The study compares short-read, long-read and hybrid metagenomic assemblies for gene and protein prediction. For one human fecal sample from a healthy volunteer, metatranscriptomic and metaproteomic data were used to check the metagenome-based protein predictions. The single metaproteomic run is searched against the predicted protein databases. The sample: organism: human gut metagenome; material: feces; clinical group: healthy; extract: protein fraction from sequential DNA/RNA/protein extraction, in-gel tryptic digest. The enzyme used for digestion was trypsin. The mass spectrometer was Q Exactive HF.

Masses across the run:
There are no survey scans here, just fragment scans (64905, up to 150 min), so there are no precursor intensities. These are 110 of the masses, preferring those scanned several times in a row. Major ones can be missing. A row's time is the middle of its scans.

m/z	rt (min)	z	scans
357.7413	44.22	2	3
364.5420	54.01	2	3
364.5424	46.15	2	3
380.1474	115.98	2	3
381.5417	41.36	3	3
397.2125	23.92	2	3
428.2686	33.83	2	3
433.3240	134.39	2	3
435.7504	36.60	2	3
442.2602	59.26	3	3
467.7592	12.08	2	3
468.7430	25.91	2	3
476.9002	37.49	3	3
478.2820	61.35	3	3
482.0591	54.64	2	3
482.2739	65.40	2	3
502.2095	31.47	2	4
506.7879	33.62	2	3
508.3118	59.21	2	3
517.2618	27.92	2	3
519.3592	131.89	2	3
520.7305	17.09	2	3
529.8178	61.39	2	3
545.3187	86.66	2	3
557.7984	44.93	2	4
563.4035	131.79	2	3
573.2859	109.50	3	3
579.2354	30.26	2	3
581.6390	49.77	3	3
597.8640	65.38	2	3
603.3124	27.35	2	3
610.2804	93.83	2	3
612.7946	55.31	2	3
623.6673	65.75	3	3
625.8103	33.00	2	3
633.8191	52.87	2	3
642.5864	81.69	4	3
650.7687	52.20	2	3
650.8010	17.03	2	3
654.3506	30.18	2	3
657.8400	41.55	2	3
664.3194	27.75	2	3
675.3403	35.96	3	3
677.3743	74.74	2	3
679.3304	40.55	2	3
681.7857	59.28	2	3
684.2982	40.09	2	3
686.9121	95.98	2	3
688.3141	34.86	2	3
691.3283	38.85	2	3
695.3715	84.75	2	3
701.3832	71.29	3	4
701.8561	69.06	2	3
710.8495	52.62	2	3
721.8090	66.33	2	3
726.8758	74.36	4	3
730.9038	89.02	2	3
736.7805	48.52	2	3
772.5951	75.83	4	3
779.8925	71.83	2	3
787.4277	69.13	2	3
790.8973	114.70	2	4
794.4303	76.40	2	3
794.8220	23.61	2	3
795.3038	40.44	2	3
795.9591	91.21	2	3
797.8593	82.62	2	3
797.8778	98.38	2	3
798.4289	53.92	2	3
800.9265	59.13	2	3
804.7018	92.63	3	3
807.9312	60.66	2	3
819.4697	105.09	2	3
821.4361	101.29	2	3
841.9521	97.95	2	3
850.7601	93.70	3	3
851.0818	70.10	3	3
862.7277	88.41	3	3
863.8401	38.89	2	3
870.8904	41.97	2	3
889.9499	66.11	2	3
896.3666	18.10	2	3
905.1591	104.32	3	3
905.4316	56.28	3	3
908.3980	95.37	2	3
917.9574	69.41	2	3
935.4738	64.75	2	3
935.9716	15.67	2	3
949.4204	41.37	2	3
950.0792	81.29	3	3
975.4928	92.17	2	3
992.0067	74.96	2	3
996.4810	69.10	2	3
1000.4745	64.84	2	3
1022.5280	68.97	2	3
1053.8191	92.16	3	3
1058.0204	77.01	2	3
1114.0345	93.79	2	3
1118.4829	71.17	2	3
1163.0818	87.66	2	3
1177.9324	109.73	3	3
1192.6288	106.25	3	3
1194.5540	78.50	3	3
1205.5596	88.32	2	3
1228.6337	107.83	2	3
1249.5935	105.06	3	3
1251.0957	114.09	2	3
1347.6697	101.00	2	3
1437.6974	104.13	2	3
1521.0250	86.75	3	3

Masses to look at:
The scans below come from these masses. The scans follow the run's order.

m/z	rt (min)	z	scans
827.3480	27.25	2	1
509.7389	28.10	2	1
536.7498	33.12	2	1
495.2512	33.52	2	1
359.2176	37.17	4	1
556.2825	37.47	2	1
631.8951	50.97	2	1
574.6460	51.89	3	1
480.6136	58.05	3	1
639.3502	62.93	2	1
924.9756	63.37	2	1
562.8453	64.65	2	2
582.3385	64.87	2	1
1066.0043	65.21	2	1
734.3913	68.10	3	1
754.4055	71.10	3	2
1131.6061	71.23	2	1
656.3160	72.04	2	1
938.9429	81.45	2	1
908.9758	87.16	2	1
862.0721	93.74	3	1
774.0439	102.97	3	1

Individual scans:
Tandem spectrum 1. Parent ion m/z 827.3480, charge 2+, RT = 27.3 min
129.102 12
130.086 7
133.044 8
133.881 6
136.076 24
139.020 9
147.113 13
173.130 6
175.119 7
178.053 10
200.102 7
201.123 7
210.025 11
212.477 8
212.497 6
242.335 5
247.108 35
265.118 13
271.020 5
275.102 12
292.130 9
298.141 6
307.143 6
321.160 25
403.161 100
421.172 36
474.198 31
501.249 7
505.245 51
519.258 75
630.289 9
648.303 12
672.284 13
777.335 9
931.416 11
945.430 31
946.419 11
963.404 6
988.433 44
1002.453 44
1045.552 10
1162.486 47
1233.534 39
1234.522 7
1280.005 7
Peptide call: EYQAC[+57.0215]GPAEEPTC[+71.0371]K (prob. 0.90)
Matched peaks: y1-H2O (129.102) | y1-NH3 (130.086) | Imm-C(cam) (133.044) | Imm-Y (136.076) | y1 (147.113) | int. QA (200.102) | a2 (265.118) | b2-H2O (275.102) | int. YQ (292.130) | int. PAE (298.141) | y2 (321.160) | b3-H2O (403.161) | b3 (421.172) | b4-H2O (474.198) | y4-H2O (501.249) | y4 (519.258) | y5-H2O (630.289) | y5 (648.303) | y12-H2O++ (672.284) | y6 (777.335) | y8 (945.430) | y9 (1002.453) | y10 (1162.486) | y11 (1233.534)

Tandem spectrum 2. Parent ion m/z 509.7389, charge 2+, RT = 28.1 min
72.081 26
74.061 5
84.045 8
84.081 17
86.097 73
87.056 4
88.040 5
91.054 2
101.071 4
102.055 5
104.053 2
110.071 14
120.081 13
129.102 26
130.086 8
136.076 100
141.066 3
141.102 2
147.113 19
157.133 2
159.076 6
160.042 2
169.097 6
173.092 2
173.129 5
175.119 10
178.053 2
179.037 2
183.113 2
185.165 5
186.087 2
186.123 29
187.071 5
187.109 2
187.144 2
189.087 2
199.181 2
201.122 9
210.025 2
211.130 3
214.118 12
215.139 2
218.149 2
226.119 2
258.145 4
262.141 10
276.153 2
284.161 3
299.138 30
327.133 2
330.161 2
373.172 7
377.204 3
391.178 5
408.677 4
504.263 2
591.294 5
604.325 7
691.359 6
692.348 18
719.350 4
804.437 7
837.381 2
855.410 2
Peptide call: YYTSIEDK (prob. 0.99)
Matched peaks: Imm-T (74.061) | Imm-E-H2O (84.045) | Imm-K-NH3 (84.081) | Imm-L/I (86.097) | Imm-D (88.040) | Imm-E (102.055) | y1-H2O (129.102) | y1-NH3 (130.086) | Imm-Y (136.076) | y1 (147.113) | int. SI-CO (173.129) | int. SI-H2O (183.113) | int. TS (189.087) | int. SI (201.122) | y2 (262.141) | a2 (299.138) | b2 (327.133) | y3-H2O (373.172) | y3 (391.178) | y4 (504.263) | y5 (591.294) | y6 (692.348) | y7 (855.410)

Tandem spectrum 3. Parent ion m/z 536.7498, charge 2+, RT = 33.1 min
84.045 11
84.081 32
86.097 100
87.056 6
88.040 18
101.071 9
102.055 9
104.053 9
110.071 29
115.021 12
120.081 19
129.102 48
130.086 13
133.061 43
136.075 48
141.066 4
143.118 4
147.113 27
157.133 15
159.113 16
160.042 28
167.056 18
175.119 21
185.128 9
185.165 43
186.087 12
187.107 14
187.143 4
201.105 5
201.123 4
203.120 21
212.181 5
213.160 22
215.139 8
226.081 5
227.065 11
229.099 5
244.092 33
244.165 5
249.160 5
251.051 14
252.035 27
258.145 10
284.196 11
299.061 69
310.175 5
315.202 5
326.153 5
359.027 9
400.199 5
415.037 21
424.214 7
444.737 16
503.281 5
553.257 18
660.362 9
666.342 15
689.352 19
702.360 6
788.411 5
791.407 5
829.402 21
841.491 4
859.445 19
Peptide call: DQYIENYK (prob. 0.98)
Matched peaks: Imm-E-H2O (84.045) | Imm-K-NH3 (84.081) | Imm-L/I (86.097) | Imm-N (87.056) | a1 (88.040) | Imm-Q (101.071) | Imm-E (102.055) | y1-H2O (129.102) | y1-NH3 (130.086) | Imm-Y (136.075) | y1 (147.113) | b2-H2O (226.081) | b2-NH3 (227.065) | b2 (244.092) | y2 (310.175) | y3 (424.214) | y4 (553.257) | y5 (666.342) | y6 (829.402)

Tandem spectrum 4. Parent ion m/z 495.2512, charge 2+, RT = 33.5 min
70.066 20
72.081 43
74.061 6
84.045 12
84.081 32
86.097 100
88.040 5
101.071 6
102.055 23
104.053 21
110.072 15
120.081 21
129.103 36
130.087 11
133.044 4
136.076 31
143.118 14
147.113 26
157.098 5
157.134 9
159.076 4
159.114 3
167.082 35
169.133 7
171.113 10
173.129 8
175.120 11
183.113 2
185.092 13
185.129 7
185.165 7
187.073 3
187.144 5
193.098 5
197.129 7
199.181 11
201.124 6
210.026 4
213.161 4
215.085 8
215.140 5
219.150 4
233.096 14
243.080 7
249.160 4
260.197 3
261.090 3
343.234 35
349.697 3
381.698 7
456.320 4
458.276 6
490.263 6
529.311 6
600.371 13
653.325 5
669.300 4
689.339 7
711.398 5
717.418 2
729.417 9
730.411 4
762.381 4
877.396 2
Peptide call: EMEGSLPVK (prob. 0.99)
Matched peaks: Imm-P (70.066) | Imm-V (72.081) | Imm-E-H2O (84.045) | Imm-K-NH3 (84.081) | Imm-L/I (86.097) | a1 (102.055) | Imm-M (104.053) | y1-H2O (129.103) | y1-NH3 (130.087) | y1 (147.113) | int. EG-CO (159.076) | int. PV-CO (169.133) | int. SL-CO (173.129) | int. SL-H2O (183.113) | int. EG (187.073) | int. PV (197.129) | int. SL (201.124) | a2 (233.096) | b2-H2O (243.080) | b2 (261.090) | y3 (343.234) | y4 (456.320) | y6 (600.371) | y7-H2O (711.398) | y7 (729.417)

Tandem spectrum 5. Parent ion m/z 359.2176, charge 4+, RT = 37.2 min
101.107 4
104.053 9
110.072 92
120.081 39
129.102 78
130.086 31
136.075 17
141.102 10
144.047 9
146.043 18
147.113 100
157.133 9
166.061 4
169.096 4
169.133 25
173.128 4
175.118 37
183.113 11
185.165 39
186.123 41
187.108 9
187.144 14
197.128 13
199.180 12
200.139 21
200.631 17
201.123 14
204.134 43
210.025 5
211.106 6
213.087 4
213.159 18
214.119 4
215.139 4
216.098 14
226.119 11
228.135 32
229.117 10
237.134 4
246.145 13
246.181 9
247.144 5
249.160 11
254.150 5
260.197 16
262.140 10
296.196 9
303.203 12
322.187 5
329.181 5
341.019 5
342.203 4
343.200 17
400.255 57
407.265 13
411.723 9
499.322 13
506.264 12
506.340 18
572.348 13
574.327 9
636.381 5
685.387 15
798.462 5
Peptide call: LDKTNIIHVPVGK (prob. 0.99)
Matched peaks: Imm-K (101.107) | Imm-H (110.072) | y1-H2O (129.102) | y1-NH3 (130.086) | y1 (147.113) | y2-H2O (186.123) | y2-NH3 (187.108) | y4++ (200.631) | a2 (201.123) | y2 (204.134) | b2-H2O (211.106) | b2 (229.117) | int. PVG (254.150) | int. VPV (296.196) | y3 (303.203) | int. TNI (329.181) | b6++ (343.200) | y4 (400.255) | y5 (499.322) | y6 (636.381) | b6 (685.387) | b7 (798.462)

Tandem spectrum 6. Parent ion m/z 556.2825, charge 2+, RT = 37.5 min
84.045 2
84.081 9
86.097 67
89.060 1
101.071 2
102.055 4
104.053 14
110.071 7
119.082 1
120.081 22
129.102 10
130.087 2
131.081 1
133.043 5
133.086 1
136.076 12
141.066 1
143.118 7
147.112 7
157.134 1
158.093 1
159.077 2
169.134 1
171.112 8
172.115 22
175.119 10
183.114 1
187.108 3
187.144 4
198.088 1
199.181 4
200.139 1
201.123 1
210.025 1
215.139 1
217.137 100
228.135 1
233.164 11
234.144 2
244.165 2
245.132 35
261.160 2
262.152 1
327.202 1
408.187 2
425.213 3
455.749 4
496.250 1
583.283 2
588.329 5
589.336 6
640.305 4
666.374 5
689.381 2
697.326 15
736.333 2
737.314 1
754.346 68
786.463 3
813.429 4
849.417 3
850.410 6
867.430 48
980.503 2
Peptide call: MIIGGGSAYSR (prob. 0.99)
Matched peaks: Imm-L/I (86.097) | Imm-M (104.053) | int. SA-CO (131.081) | Imm-Y (136.076) | int. SA-H2O (141.066) | int. IG-CO (143.118) | y1-NH3 (158.093) | int. SA (159.077) | int. IG (171.112) | y1 (175.119) | a2 (217.137) | int. IGG (228.135) | b2 (245.132) | y2 (262.152) | y3-NH3 (408.187) | y3 (425.213) | y4 (496.250) | y5 (583.283) | y6 (640.305) | y7 (697.326) | y8-H2O (736.333) | y8-NH3 (737.314) | y8 (754.346) | y9-H2O (849.417) | b9 (850.410) | y9 (867.430) | y10 (980.503)

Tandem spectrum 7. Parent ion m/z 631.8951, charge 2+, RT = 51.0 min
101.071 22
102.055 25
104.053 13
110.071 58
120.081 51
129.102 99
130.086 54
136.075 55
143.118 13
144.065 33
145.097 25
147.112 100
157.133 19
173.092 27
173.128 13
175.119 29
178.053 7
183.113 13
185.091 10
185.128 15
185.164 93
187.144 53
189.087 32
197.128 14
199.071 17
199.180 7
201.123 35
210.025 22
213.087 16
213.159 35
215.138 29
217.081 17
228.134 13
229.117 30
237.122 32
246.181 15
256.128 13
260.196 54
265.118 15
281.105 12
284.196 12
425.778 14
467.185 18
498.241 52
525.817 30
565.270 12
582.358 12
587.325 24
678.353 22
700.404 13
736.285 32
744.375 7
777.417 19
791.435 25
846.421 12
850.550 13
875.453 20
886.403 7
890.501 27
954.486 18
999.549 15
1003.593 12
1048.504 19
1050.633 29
Peptide call: VIAEHNLLLIK (prob. 0.99)
Matched peaks: Imm-E (102.055) | Imm-H (110.071) | y1-H2O (129.102) | y1-NH3 (130.086) | y1 (147.112) | a2 (185.164) | b2 (213.159) | y2 (260.196) | b3 (284.196) | y7++ (425.778) | y9++ (525.817) | y10++ (582.358) | b7 (777.417) | y7 (850.550) | b8 (890.501) | b9 (1003.593) | y9 (1050.633)

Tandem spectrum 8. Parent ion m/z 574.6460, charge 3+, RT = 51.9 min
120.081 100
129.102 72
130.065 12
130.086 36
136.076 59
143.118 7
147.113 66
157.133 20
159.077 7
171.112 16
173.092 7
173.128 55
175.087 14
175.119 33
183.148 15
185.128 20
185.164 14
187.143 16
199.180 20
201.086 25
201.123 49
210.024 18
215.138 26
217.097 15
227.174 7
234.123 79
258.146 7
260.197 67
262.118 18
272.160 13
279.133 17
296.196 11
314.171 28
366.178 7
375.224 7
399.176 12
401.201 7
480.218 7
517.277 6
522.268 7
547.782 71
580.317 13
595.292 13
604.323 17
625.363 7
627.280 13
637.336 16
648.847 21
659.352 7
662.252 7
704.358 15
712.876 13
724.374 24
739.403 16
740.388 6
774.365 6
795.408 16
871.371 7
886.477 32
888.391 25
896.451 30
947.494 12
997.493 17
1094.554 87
Peptide call: ISIAELPTTASYGNKR with an M+1 precursor (prob. 0.99)
Matched peaks: Imm-Y (136.076) | a2 (173.128) | y1 (175.119) | b2 (201.123) | int. SIA (272.160) | b3-H2O (296.196) | int. IAE (314.171) | int. SIAE (401.201) | y10++ (547.782) | y11++ (604.323) | y5 (637.336) | y13++ (704.358) | y6 (724.374) | y7 (795.408) | y8 (896.451) | y9 (997.493) | y10 (1094.554)

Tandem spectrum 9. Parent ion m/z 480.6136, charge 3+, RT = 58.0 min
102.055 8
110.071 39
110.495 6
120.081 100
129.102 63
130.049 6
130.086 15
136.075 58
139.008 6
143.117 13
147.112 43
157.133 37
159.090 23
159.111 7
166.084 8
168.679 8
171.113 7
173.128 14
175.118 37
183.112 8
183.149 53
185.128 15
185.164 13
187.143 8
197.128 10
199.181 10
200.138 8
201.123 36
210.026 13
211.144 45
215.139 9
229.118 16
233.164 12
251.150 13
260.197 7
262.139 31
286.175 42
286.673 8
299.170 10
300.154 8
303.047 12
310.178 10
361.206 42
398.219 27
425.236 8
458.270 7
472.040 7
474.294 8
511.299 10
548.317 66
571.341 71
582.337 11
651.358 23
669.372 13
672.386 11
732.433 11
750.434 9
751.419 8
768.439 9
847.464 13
Peptide call: FIHLASVTPIVDK (prob. 0.99)
Matched peaks: Imm-H (110.071) | Imm-F (120.081) | y1-H2O (129.102) | y1-NH3 (130.086) | y1 (147.112) | int. LA-CO (157.133) | int. VT-CO (173.128) | int. VT-H2O (183.112) | int. PI-CO (183.149) | int. LA (185.128) | int. VT (201.123) | int. PI (211.144) | a2 (233.164) | int. IH (251.150) | y2 (262.139) | y5++ (286.175) | y3 (361.206) | b3 (398.219) | int. PIVD (425.236) | y4 (474.294) | b4 (511.299) | y5 (571.341) | b5 (582.337) | b6-H2O (651.358) | b6 (669.372) | y6 (672.386) | b7-H2O (750.434) | b7 (768.439)

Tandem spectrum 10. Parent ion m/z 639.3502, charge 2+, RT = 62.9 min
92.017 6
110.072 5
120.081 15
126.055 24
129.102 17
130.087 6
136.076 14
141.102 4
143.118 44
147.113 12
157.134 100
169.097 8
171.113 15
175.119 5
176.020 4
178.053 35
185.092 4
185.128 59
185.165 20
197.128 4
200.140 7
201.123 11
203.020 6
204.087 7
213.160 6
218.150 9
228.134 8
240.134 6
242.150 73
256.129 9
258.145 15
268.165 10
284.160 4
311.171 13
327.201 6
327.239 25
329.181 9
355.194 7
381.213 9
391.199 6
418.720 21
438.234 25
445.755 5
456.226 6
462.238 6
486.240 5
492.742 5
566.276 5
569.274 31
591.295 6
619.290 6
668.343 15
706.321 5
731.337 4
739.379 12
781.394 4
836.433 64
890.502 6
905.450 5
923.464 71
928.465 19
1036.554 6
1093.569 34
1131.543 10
Peptide call: ALGISPAVMGYAK (prob. 0.99)
Matched peaks: y1-H2O (129.102) | y1-NH3 (130.087) | Imm-Y (136.076) | int. PA-CO (141.102) | int. LG-CO (143.118) | y1 (147.113) | a2 (157.134) | int. PA (169.097) | int. LG (171.113) | int. SP (185.092) | b2 (185.128) | y2-H2O (200.140) | y2-NH3 (201.123) | y2 (218.150) | int. GIS-H2O (240.134) | b3 (242.150) | int. SPA (256.129) | int. GIS (258.145) | int. PAV (268.165) | y3 (381.213) | y8++ (418.720) | y4 (438.234) | int. PAVMG (456.226) | y9++ (462.238) | y5 (569.274) | int. PAVMGY (619.290) | y6 (668.343) | y7 (739.379) | y8 (836.433) | y9-H2O (905.450) | y9 (923.464) | y10 (1036.554) | y11 (1093.569)

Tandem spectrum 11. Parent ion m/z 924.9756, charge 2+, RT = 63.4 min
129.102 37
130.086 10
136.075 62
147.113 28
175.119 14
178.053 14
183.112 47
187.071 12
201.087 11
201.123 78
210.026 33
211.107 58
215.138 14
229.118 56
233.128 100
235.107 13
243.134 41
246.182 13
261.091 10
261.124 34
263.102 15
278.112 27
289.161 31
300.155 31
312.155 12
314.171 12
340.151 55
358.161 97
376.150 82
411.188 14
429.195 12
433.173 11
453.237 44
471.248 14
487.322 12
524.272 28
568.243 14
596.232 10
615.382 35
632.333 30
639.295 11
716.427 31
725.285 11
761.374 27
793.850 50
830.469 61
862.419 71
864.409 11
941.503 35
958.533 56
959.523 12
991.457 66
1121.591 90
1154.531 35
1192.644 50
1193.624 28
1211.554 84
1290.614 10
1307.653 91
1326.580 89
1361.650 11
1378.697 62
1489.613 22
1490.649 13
Peptide call: EVELADAYQNTGAQLVK (prob. 0.99)
Matched peaks: y1-H2O (129.102) | y1-NH3 (130.086) | Imm-Y (136.075) | y1 (147.113) | int. AD (187.071) | a2 (201.123) | b2-H2O (211.107) | int. EL-CO (215.138) | b2 (229.118) | int. AY (235.107) | int. EL (243.134) | y2 (246.182) | int. LAD (300.155) | int. ELA (314.171) | b3-H2O (340.151) | b3 (358.161) | int. ELAD (429.195) | b4-H2O (453.237) | b4 (471.248) | y4 (487.322) | b5-H2O (524.272) | y6 (615.382) | b6-H2O (639.295) | y7 (716.427) | y8 (830.469) | y9-NH3 (941.503) | y9 (958.533) | y10 (1121.591) | y11 (1192.644) | y12-NH3 (1290.614) | y12 (1307.653) | y13-NH3 (1361.650) | y13 (1378.697) | b14 (1490.649)

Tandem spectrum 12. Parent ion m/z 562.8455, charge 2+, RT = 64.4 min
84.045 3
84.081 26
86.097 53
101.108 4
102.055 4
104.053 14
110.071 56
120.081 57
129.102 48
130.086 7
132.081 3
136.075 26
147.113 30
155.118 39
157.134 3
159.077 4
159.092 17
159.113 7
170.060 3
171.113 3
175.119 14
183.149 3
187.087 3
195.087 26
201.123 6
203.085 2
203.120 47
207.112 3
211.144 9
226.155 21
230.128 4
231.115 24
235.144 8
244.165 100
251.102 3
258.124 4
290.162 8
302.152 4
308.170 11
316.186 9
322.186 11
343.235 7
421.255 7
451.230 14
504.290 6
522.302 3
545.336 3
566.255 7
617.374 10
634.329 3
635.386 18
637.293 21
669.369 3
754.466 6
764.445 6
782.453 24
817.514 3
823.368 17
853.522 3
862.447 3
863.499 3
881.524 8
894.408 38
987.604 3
Peptide call: HGILTLFVPK (prob. 0.99)
Matched peaks: Imm-K-NH3 (84.081) | Imm-L/I (86.097) | Imm-K (101.108) | Imm-H (110.071) | Imm-F (120.081) | y1-H2O (129.102) | y1-NH3 (130.086) | y1 (147.113) | int. GI (171.113) | b2 (195.087) | y2-H2O (226.155) | y2 (244.165) | b3-H2O (290.162) | b3 (308.170) | y3 (343.235) | b4 (421.255) | b5-H2O (504.290) | b5 (522.302) | b6-H2O (617.374) | b6 (635.386) | b7-H2O (764.445) | b7 (782.453) | y7 (817.514) | a8 (853.522) | b8 (881.524)

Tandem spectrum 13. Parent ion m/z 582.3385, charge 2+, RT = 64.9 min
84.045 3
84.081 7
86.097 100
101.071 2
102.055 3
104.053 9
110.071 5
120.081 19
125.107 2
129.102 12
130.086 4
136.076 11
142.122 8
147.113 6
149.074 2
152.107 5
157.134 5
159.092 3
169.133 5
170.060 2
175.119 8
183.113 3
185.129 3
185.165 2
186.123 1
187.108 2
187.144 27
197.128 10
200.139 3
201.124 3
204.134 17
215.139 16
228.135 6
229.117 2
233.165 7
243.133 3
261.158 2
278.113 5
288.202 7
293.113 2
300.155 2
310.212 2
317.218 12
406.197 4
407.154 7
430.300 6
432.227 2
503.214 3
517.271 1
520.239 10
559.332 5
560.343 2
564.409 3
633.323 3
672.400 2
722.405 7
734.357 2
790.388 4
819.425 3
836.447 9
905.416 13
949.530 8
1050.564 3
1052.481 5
Peptide call: LTLNYEIIGK (prob. 0.99)
Matched peaks: Imm-E-H2O (84.045) | Imm-K-NH3 (84.081) | Imm-L/I (86.097) | Imm-E (102.055) | y1-H2O (129.102) | y1-NH3 (130.086) | Imm-Y (136.076) | y1 (147.113) | y2-H2O (186.123) | y2-NH3 (187.108) | a2 (187.144) | b2-H2O (197.128) | int. LN-CO (200.139) | y2 (204.134) | b2 (215.139) | int. LN (228.135) | int. EI (243.133) | int. NY (278.113) | int. YE (293.113) | b3-H2O (310.212) | y3 (317.218) | int. YEI (406.197) | int. NYE (407.154) | y4 (430.300) | int. LNYE (520.239) | y6 (722.405) | y7-NH3 (819.425) | y7 (836.447) | y8 (949.530) | y9 (1050.564)
Further peaks fit a co-eluting peptide: IFDC[+57.0215]LNDIR (2+, m/z 583.29): y1 (175.119) | b2 (261.158) | y2 (288.202) | y4 (517.271) | y6 (790.388) | y7 (905.416) | y8 (1052.481)

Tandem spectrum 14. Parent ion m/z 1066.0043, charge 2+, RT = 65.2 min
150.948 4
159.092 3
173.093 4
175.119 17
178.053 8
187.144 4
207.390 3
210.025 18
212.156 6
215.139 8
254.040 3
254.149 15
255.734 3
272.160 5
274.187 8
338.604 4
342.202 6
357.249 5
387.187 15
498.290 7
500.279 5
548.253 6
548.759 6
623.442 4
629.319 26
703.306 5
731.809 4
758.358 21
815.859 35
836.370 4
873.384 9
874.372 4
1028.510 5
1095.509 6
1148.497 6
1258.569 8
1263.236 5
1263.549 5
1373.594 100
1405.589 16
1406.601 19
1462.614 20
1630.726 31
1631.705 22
Peptide call: ITGLDPAGPC[+57.0215]FQDEPEEVR with an M+1 precursor (prob. 0.99)
Matched peaks: y1 (175.119) | a2 (187.144) | b2 (215.139) | b3-H2O (254.149) | b3 (272.160) | y2 (274.187) | int. TGLD (387.187) | b5 (500.279) | y5 (629.319) | y11++ (703.306) | y12++ (731.809) | y6 (758.358) | y14++ (815.859) | y7 (873.384) | y11 (1405.589) | y11 13C (1406.601) | y12 (1462.614) | y14 (1630.726)

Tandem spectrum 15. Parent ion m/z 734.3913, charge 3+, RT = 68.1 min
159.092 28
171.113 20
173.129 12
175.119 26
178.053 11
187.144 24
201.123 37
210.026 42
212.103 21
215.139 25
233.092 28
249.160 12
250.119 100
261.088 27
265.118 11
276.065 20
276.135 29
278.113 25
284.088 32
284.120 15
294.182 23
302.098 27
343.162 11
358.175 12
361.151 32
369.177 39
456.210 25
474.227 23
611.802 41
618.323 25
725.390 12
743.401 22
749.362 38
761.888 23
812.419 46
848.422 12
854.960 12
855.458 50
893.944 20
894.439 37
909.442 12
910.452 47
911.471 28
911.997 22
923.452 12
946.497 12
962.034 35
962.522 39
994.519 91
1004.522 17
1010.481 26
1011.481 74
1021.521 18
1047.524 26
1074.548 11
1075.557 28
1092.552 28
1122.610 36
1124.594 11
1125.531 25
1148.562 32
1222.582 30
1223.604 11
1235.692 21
Peptide call: NYTISGDLTLKPTNSFSITK with an M+1 precursor (prob. 0.90)
Matched peaks: a2 (250.119) | b2-NH3 (261.088) | b2 (278.113) | b3-H2O (361.151) | b4-H2O (474.227) | y16++ (854.960) | y16++ 13C (855.458) | b17-H2O++ (911.471) | y18++ (962.034) | y9 (994.519) | y10 (1122.610) | y11 (1235.692)

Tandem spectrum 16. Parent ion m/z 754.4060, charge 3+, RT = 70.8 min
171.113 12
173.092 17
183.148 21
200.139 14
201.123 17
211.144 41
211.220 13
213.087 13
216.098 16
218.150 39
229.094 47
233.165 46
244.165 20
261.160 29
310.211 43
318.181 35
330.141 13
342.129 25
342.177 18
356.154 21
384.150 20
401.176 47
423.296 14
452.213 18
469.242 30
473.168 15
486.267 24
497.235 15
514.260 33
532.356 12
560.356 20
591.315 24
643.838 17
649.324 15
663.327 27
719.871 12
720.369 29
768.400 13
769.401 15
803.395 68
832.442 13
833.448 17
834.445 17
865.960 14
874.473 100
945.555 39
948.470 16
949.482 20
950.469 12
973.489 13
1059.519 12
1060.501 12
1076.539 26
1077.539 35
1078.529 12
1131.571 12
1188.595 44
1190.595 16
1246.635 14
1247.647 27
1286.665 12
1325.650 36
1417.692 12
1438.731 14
Peptide call: ATNNIPLVLHGGTGIPDEMIAK (prob. 0.99)
Matched peaks: b2 (173.092) | y2-H2O (200.139) | y2-NH3 (201.123) | int. GGT (216.098) | y2 (218.150) | int. PLV (310.211) | int. TNN (330.141) | int. PDE (342.129) | int. NNI (342.177) | b4-NH3 (384.150) | b4 (401.176) | int. IPLV (423.296) | int. PDEM (473.168) | a5 (486.267) | b5-NH3 (497.235) | b5 (514.260) | int. PLVLH (560.356) | y5 (591.315) | y13++ (663.327) | y14++ (719.871) | y15++ (769.401) | y7 (803.395) | y17-NH3++ (865.960) | y17++ (874.473) | y11 (1131.571) | y12 (1188.595) | y13 (1325.650) | y14 (1438.731)

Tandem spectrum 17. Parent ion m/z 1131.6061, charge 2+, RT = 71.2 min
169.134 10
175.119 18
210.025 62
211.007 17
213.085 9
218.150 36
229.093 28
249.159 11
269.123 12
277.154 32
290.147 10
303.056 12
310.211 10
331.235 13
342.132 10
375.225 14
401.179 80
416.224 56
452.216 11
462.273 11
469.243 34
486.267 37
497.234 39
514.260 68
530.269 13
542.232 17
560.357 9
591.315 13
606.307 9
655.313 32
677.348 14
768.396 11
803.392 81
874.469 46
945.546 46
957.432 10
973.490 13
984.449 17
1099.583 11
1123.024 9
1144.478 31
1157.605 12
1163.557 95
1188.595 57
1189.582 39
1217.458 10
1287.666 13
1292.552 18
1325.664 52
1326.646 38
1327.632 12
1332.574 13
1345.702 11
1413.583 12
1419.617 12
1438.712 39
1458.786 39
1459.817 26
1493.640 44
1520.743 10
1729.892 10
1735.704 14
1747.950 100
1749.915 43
Peptide call: ATNNIPLVLHGGTGIPDEMIAK with an M+1 precursor (prob. 0.99)
Matched peaks: int. PD (213.085) | y2 (218.150) | int. NN (229.093) | b3-H2O (269.123) | int. PLV (310.211) | y3 (331.235) | b4 (401.179) | y4 (462.273) | a5 (486.267) | b5-NH3 (497.234) | b5 (514.260) | int. PLVLH (560.357) | y5 (591.315) | y7 (803.392) | y17++ (874.469) | y9 (973.490) | y12 (1188.595) | y13 (1325.664) | b14 (1345.702) | y14 (1438.712) | b15 (1458.786) | y17 (1747.950)

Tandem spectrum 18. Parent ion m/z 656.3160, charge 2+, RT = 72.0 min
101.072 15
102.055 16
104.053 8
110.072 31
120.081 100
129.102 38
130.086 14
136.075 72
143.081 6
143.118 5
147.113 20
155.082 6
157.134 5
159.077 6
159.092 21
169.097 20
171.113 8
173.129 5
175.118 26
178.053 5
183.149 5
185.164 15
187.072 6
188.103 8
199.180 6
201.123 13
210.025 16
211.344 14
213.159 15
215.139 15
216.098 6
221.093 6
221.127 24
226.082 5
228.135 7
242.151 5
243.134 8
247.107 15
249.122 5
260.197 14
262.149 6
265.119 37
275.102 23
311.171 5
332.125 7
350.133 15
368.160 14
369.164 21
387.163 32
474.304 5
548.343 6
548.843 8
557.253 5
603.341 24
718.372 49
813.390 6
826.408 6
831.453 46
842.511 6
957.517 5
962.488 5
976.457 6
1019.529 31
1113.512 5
Peptide call: EYGMIDEVLSR (prob. 0.99)
Matched peaks: a1 (102.055) | Imm-M (104.053) | Imm-Y (136.075) | y1 (175.118) | y2 (262.149) | a2 (265.119) | b2-H2O (275.102) | b3-H2O (332.125) | b3 (350.133) | y4 (474.304) | y5 (603.341) | y6 (718.372) | y7 (831.453) | y8 (962.488) | y9 (1019.529)

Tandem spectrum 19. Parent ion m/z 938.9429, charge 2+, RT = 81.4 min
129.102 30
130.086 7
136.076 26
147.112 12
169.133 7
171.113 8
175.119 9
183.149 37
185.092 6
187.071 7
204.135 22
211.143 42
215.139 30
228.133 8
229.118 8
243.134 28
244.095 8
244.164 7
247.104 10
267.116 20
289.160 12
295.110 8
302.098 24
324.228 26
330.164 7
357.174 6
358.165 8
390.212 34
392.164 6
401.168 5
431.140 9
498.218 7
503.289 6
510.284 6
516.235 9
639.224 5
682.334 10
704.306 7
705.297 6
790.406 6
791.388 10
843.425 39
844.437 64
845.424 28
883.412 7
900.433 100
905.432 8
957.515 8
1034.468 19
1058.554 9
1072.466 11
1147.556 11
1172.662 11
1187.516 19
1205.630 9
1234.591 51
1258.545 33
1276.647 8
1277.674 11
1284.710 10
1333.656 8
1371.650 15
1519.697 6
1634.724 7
Peptide call: IEDGEVSLEDASEIWGK (prob. 0.99)
Matched peaks: y1-H2O (129.102) | y1-NH3 (130.086) | y1 (147.112) | y2 (204.135) | a2 (215.139) | b2 (243.134) | int. EDG (302.098) | a3 (330.164) | b3 (358.165) | y3 (390.212) | int. DGEV (401.168) | int. EDGE (431.140) | y4 (503.289) | y7 (790.406) | y8 (905.432) | y9 (1034.468) | y10 (1147.556) | y11 (1234.591) | y12 (1333.656) | y14 (1519.697) | y15 (1634.724)

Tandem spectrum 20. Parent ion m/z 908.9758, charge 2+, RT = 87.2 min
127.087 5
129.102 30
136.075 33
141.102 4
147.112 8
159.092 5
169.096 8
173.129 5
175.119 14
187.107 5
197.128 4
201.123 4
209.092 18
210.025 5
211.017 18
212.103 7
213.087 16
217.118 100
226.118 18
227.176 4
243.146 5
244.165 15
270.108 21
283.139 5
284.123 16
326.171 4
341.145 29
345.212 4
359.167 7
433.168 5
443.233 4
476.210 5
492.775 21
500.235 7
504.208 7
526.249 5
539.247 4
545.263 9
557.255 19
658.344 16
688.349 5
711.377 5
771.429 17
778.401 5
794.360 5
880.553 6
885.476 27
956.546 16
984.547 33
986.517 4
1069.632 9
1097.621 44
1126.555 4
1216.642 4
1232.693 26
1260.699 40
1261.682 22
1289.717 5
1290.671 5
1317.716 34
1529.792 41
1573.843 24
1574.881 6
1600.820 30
Peptide call: RSDSVILNVLYGPDAPT (prob. 0.99)
Matched peaks: Imm-Y (136.075) | int. AP-CO (141.102) | int. AP (169.096) | int. SV (187.107) | int. PD (213.087) | y2 (217.118) | int. IL (227.176) | int. GPD (270.108) | int. PDA (284.123) | int. GPDA (341.145) | b3 (359.167) | int. YGPD (433.168) | b9++ (492.775) | y5 (500.235) | y6-H2O (539.247) | b5 (545.263) | y6 (557.255) | b6 (658.344) | b7 (771.429) | b8 (885.476) | a9 (956.546) | b9 (984.547) | a10 (1069.632) | b10 (1097.621) | a11 (1232.693) | b11 (1260.699) | a12 (1289.717) | b12 (1317.716) | b14 (1529.792) | b15 (1600.820)

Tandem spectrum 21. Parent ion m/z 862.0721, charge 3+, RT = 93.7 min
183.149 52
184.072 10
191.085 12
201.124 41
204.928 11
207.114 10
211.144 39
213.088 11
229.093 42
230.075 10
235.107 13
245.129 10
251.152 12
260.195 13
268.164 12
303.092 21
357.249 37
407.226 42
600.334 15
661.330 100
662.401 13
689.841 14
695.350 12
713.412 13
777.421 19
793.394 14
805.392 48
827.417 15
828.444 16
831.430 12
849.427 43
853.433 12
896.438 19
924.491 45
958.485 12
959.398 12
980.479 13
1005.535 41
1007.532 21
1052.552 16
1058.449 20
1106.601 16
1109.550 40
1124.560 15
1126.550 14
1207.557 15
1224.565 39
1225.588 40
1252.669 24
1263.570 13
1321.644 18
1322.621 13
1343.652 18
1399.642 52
Peptide call: KDEGDEVEGVFGPN[+0.9840]GQFDLNFIR with an M+1 precursor (prob. 0.90)
Matched peaks: y11++ (661.330) | y5 (662.401) | y12++ (689.841) | y6 (777.421) | y7 (924.491) | b9 (959.398) | y8 (1052.552) | b10 (1058.449) | y10-NH3 (1207.557) | y11 (1321.644)

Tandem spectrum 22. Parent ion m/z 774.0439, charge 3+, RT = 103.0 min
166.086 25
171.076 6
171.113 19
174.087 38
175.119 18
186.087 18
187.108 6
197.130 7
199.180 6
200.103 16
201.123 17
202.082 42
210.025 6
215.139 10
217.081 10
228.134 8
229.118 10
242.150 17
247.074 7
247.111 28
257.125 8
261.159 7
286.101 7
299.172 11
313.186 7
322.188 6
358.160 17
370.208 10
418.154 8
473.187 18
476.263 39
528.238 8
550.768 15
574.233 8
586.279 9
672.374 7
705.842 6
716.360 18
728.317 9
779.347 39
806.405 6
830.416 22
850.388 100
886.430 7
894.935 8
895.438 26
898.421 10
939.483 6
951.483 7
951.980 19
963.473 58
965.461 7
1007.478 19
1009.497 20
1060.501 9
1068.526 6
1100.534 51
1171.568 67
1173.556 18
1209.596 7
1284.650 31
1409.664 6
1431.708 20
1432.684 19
Peptide call: NSTDLEDIFIAHIAGMDVMAR with an M+1 precursor (prob. 0.99)
Matched peaks: a2 (174.087) | y1 (175.119) | int. DL-CO (201.123) | b2 (202.082) | int. TD (217.081) | int. DL (229.118) | int. IAG (242.150) | int. MD (247.074) | int. IF (261.159) | b3-NH3 (286.101) | int. IAH (322.188) | int. DLE (358.160) | b4 (418.154) | int. DLED (473.187) | y4 (476.263) | y10++ (550.768) | y11++ (586.279) | y13++ (716.360) | y7 (779.347) | y15++ (830.416) | y8 (850.388) | y16-NH3++ (886.430) | y16++ (894.935) | y16++ 13C (895.438) | y17++ (951.483) | y17++ 13C (951.980) | y9 (963.473) | y10 (1100.534) | y11 (1171.568) | y12 (1284.650) | y13 (1431.708)

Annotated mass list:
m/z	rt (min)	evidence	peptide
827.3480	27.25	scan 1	EYQAC[+57.0215]GPAEEPTC[+71.0371]K
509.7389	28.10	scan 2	YYTSIEDK
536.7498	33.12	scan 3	DQYIENYK
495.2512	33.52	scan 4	EMEGSLPVK
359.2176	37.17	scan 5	LDKTNIIHVPVGK
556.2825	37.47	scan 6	MIIGGGSAYSR
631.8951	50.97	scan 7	VIAEHNLLLIK
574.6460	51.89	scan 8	ISIAELPTTASYGNKR with an M+1 precursor
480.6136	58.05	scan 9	FIHLASVTPIVDK
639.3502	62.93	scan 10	ALGISPAVMGYAK
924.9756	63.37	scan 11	EVELADAYQNTGAQLVK
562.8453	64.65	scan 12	HGILTLFVPK
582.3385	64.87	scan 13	LTLNYEIIGK
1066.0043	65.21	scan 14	ITGLDPAGPC[+57.0215]FQDEPEEVR with an M+1 precursor
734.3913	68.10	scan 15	NYTISGDLTLKPTNSFSITK with an M+1 precursor
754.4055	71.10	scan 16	ATNNIPLVLHGGTGIPDEMIAK
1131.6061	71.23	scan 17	ATNNIPLVLHGGTGIPDEMIAK with an M+1 precursor
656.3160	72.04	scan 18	EYGMIDEVLSR
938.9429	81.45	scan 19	IEDGEVSLEDASEIWGK
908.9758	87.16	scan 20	RSDSVILNVLYGPDAPT
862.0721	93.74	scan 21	KDEGDEVEGVFGPN[+0.9840]GQFDLNFIR with an M+1 precursor
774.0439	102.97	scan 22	NSTDLEDIFIAHIAGMDVMAR with an M+1 precursor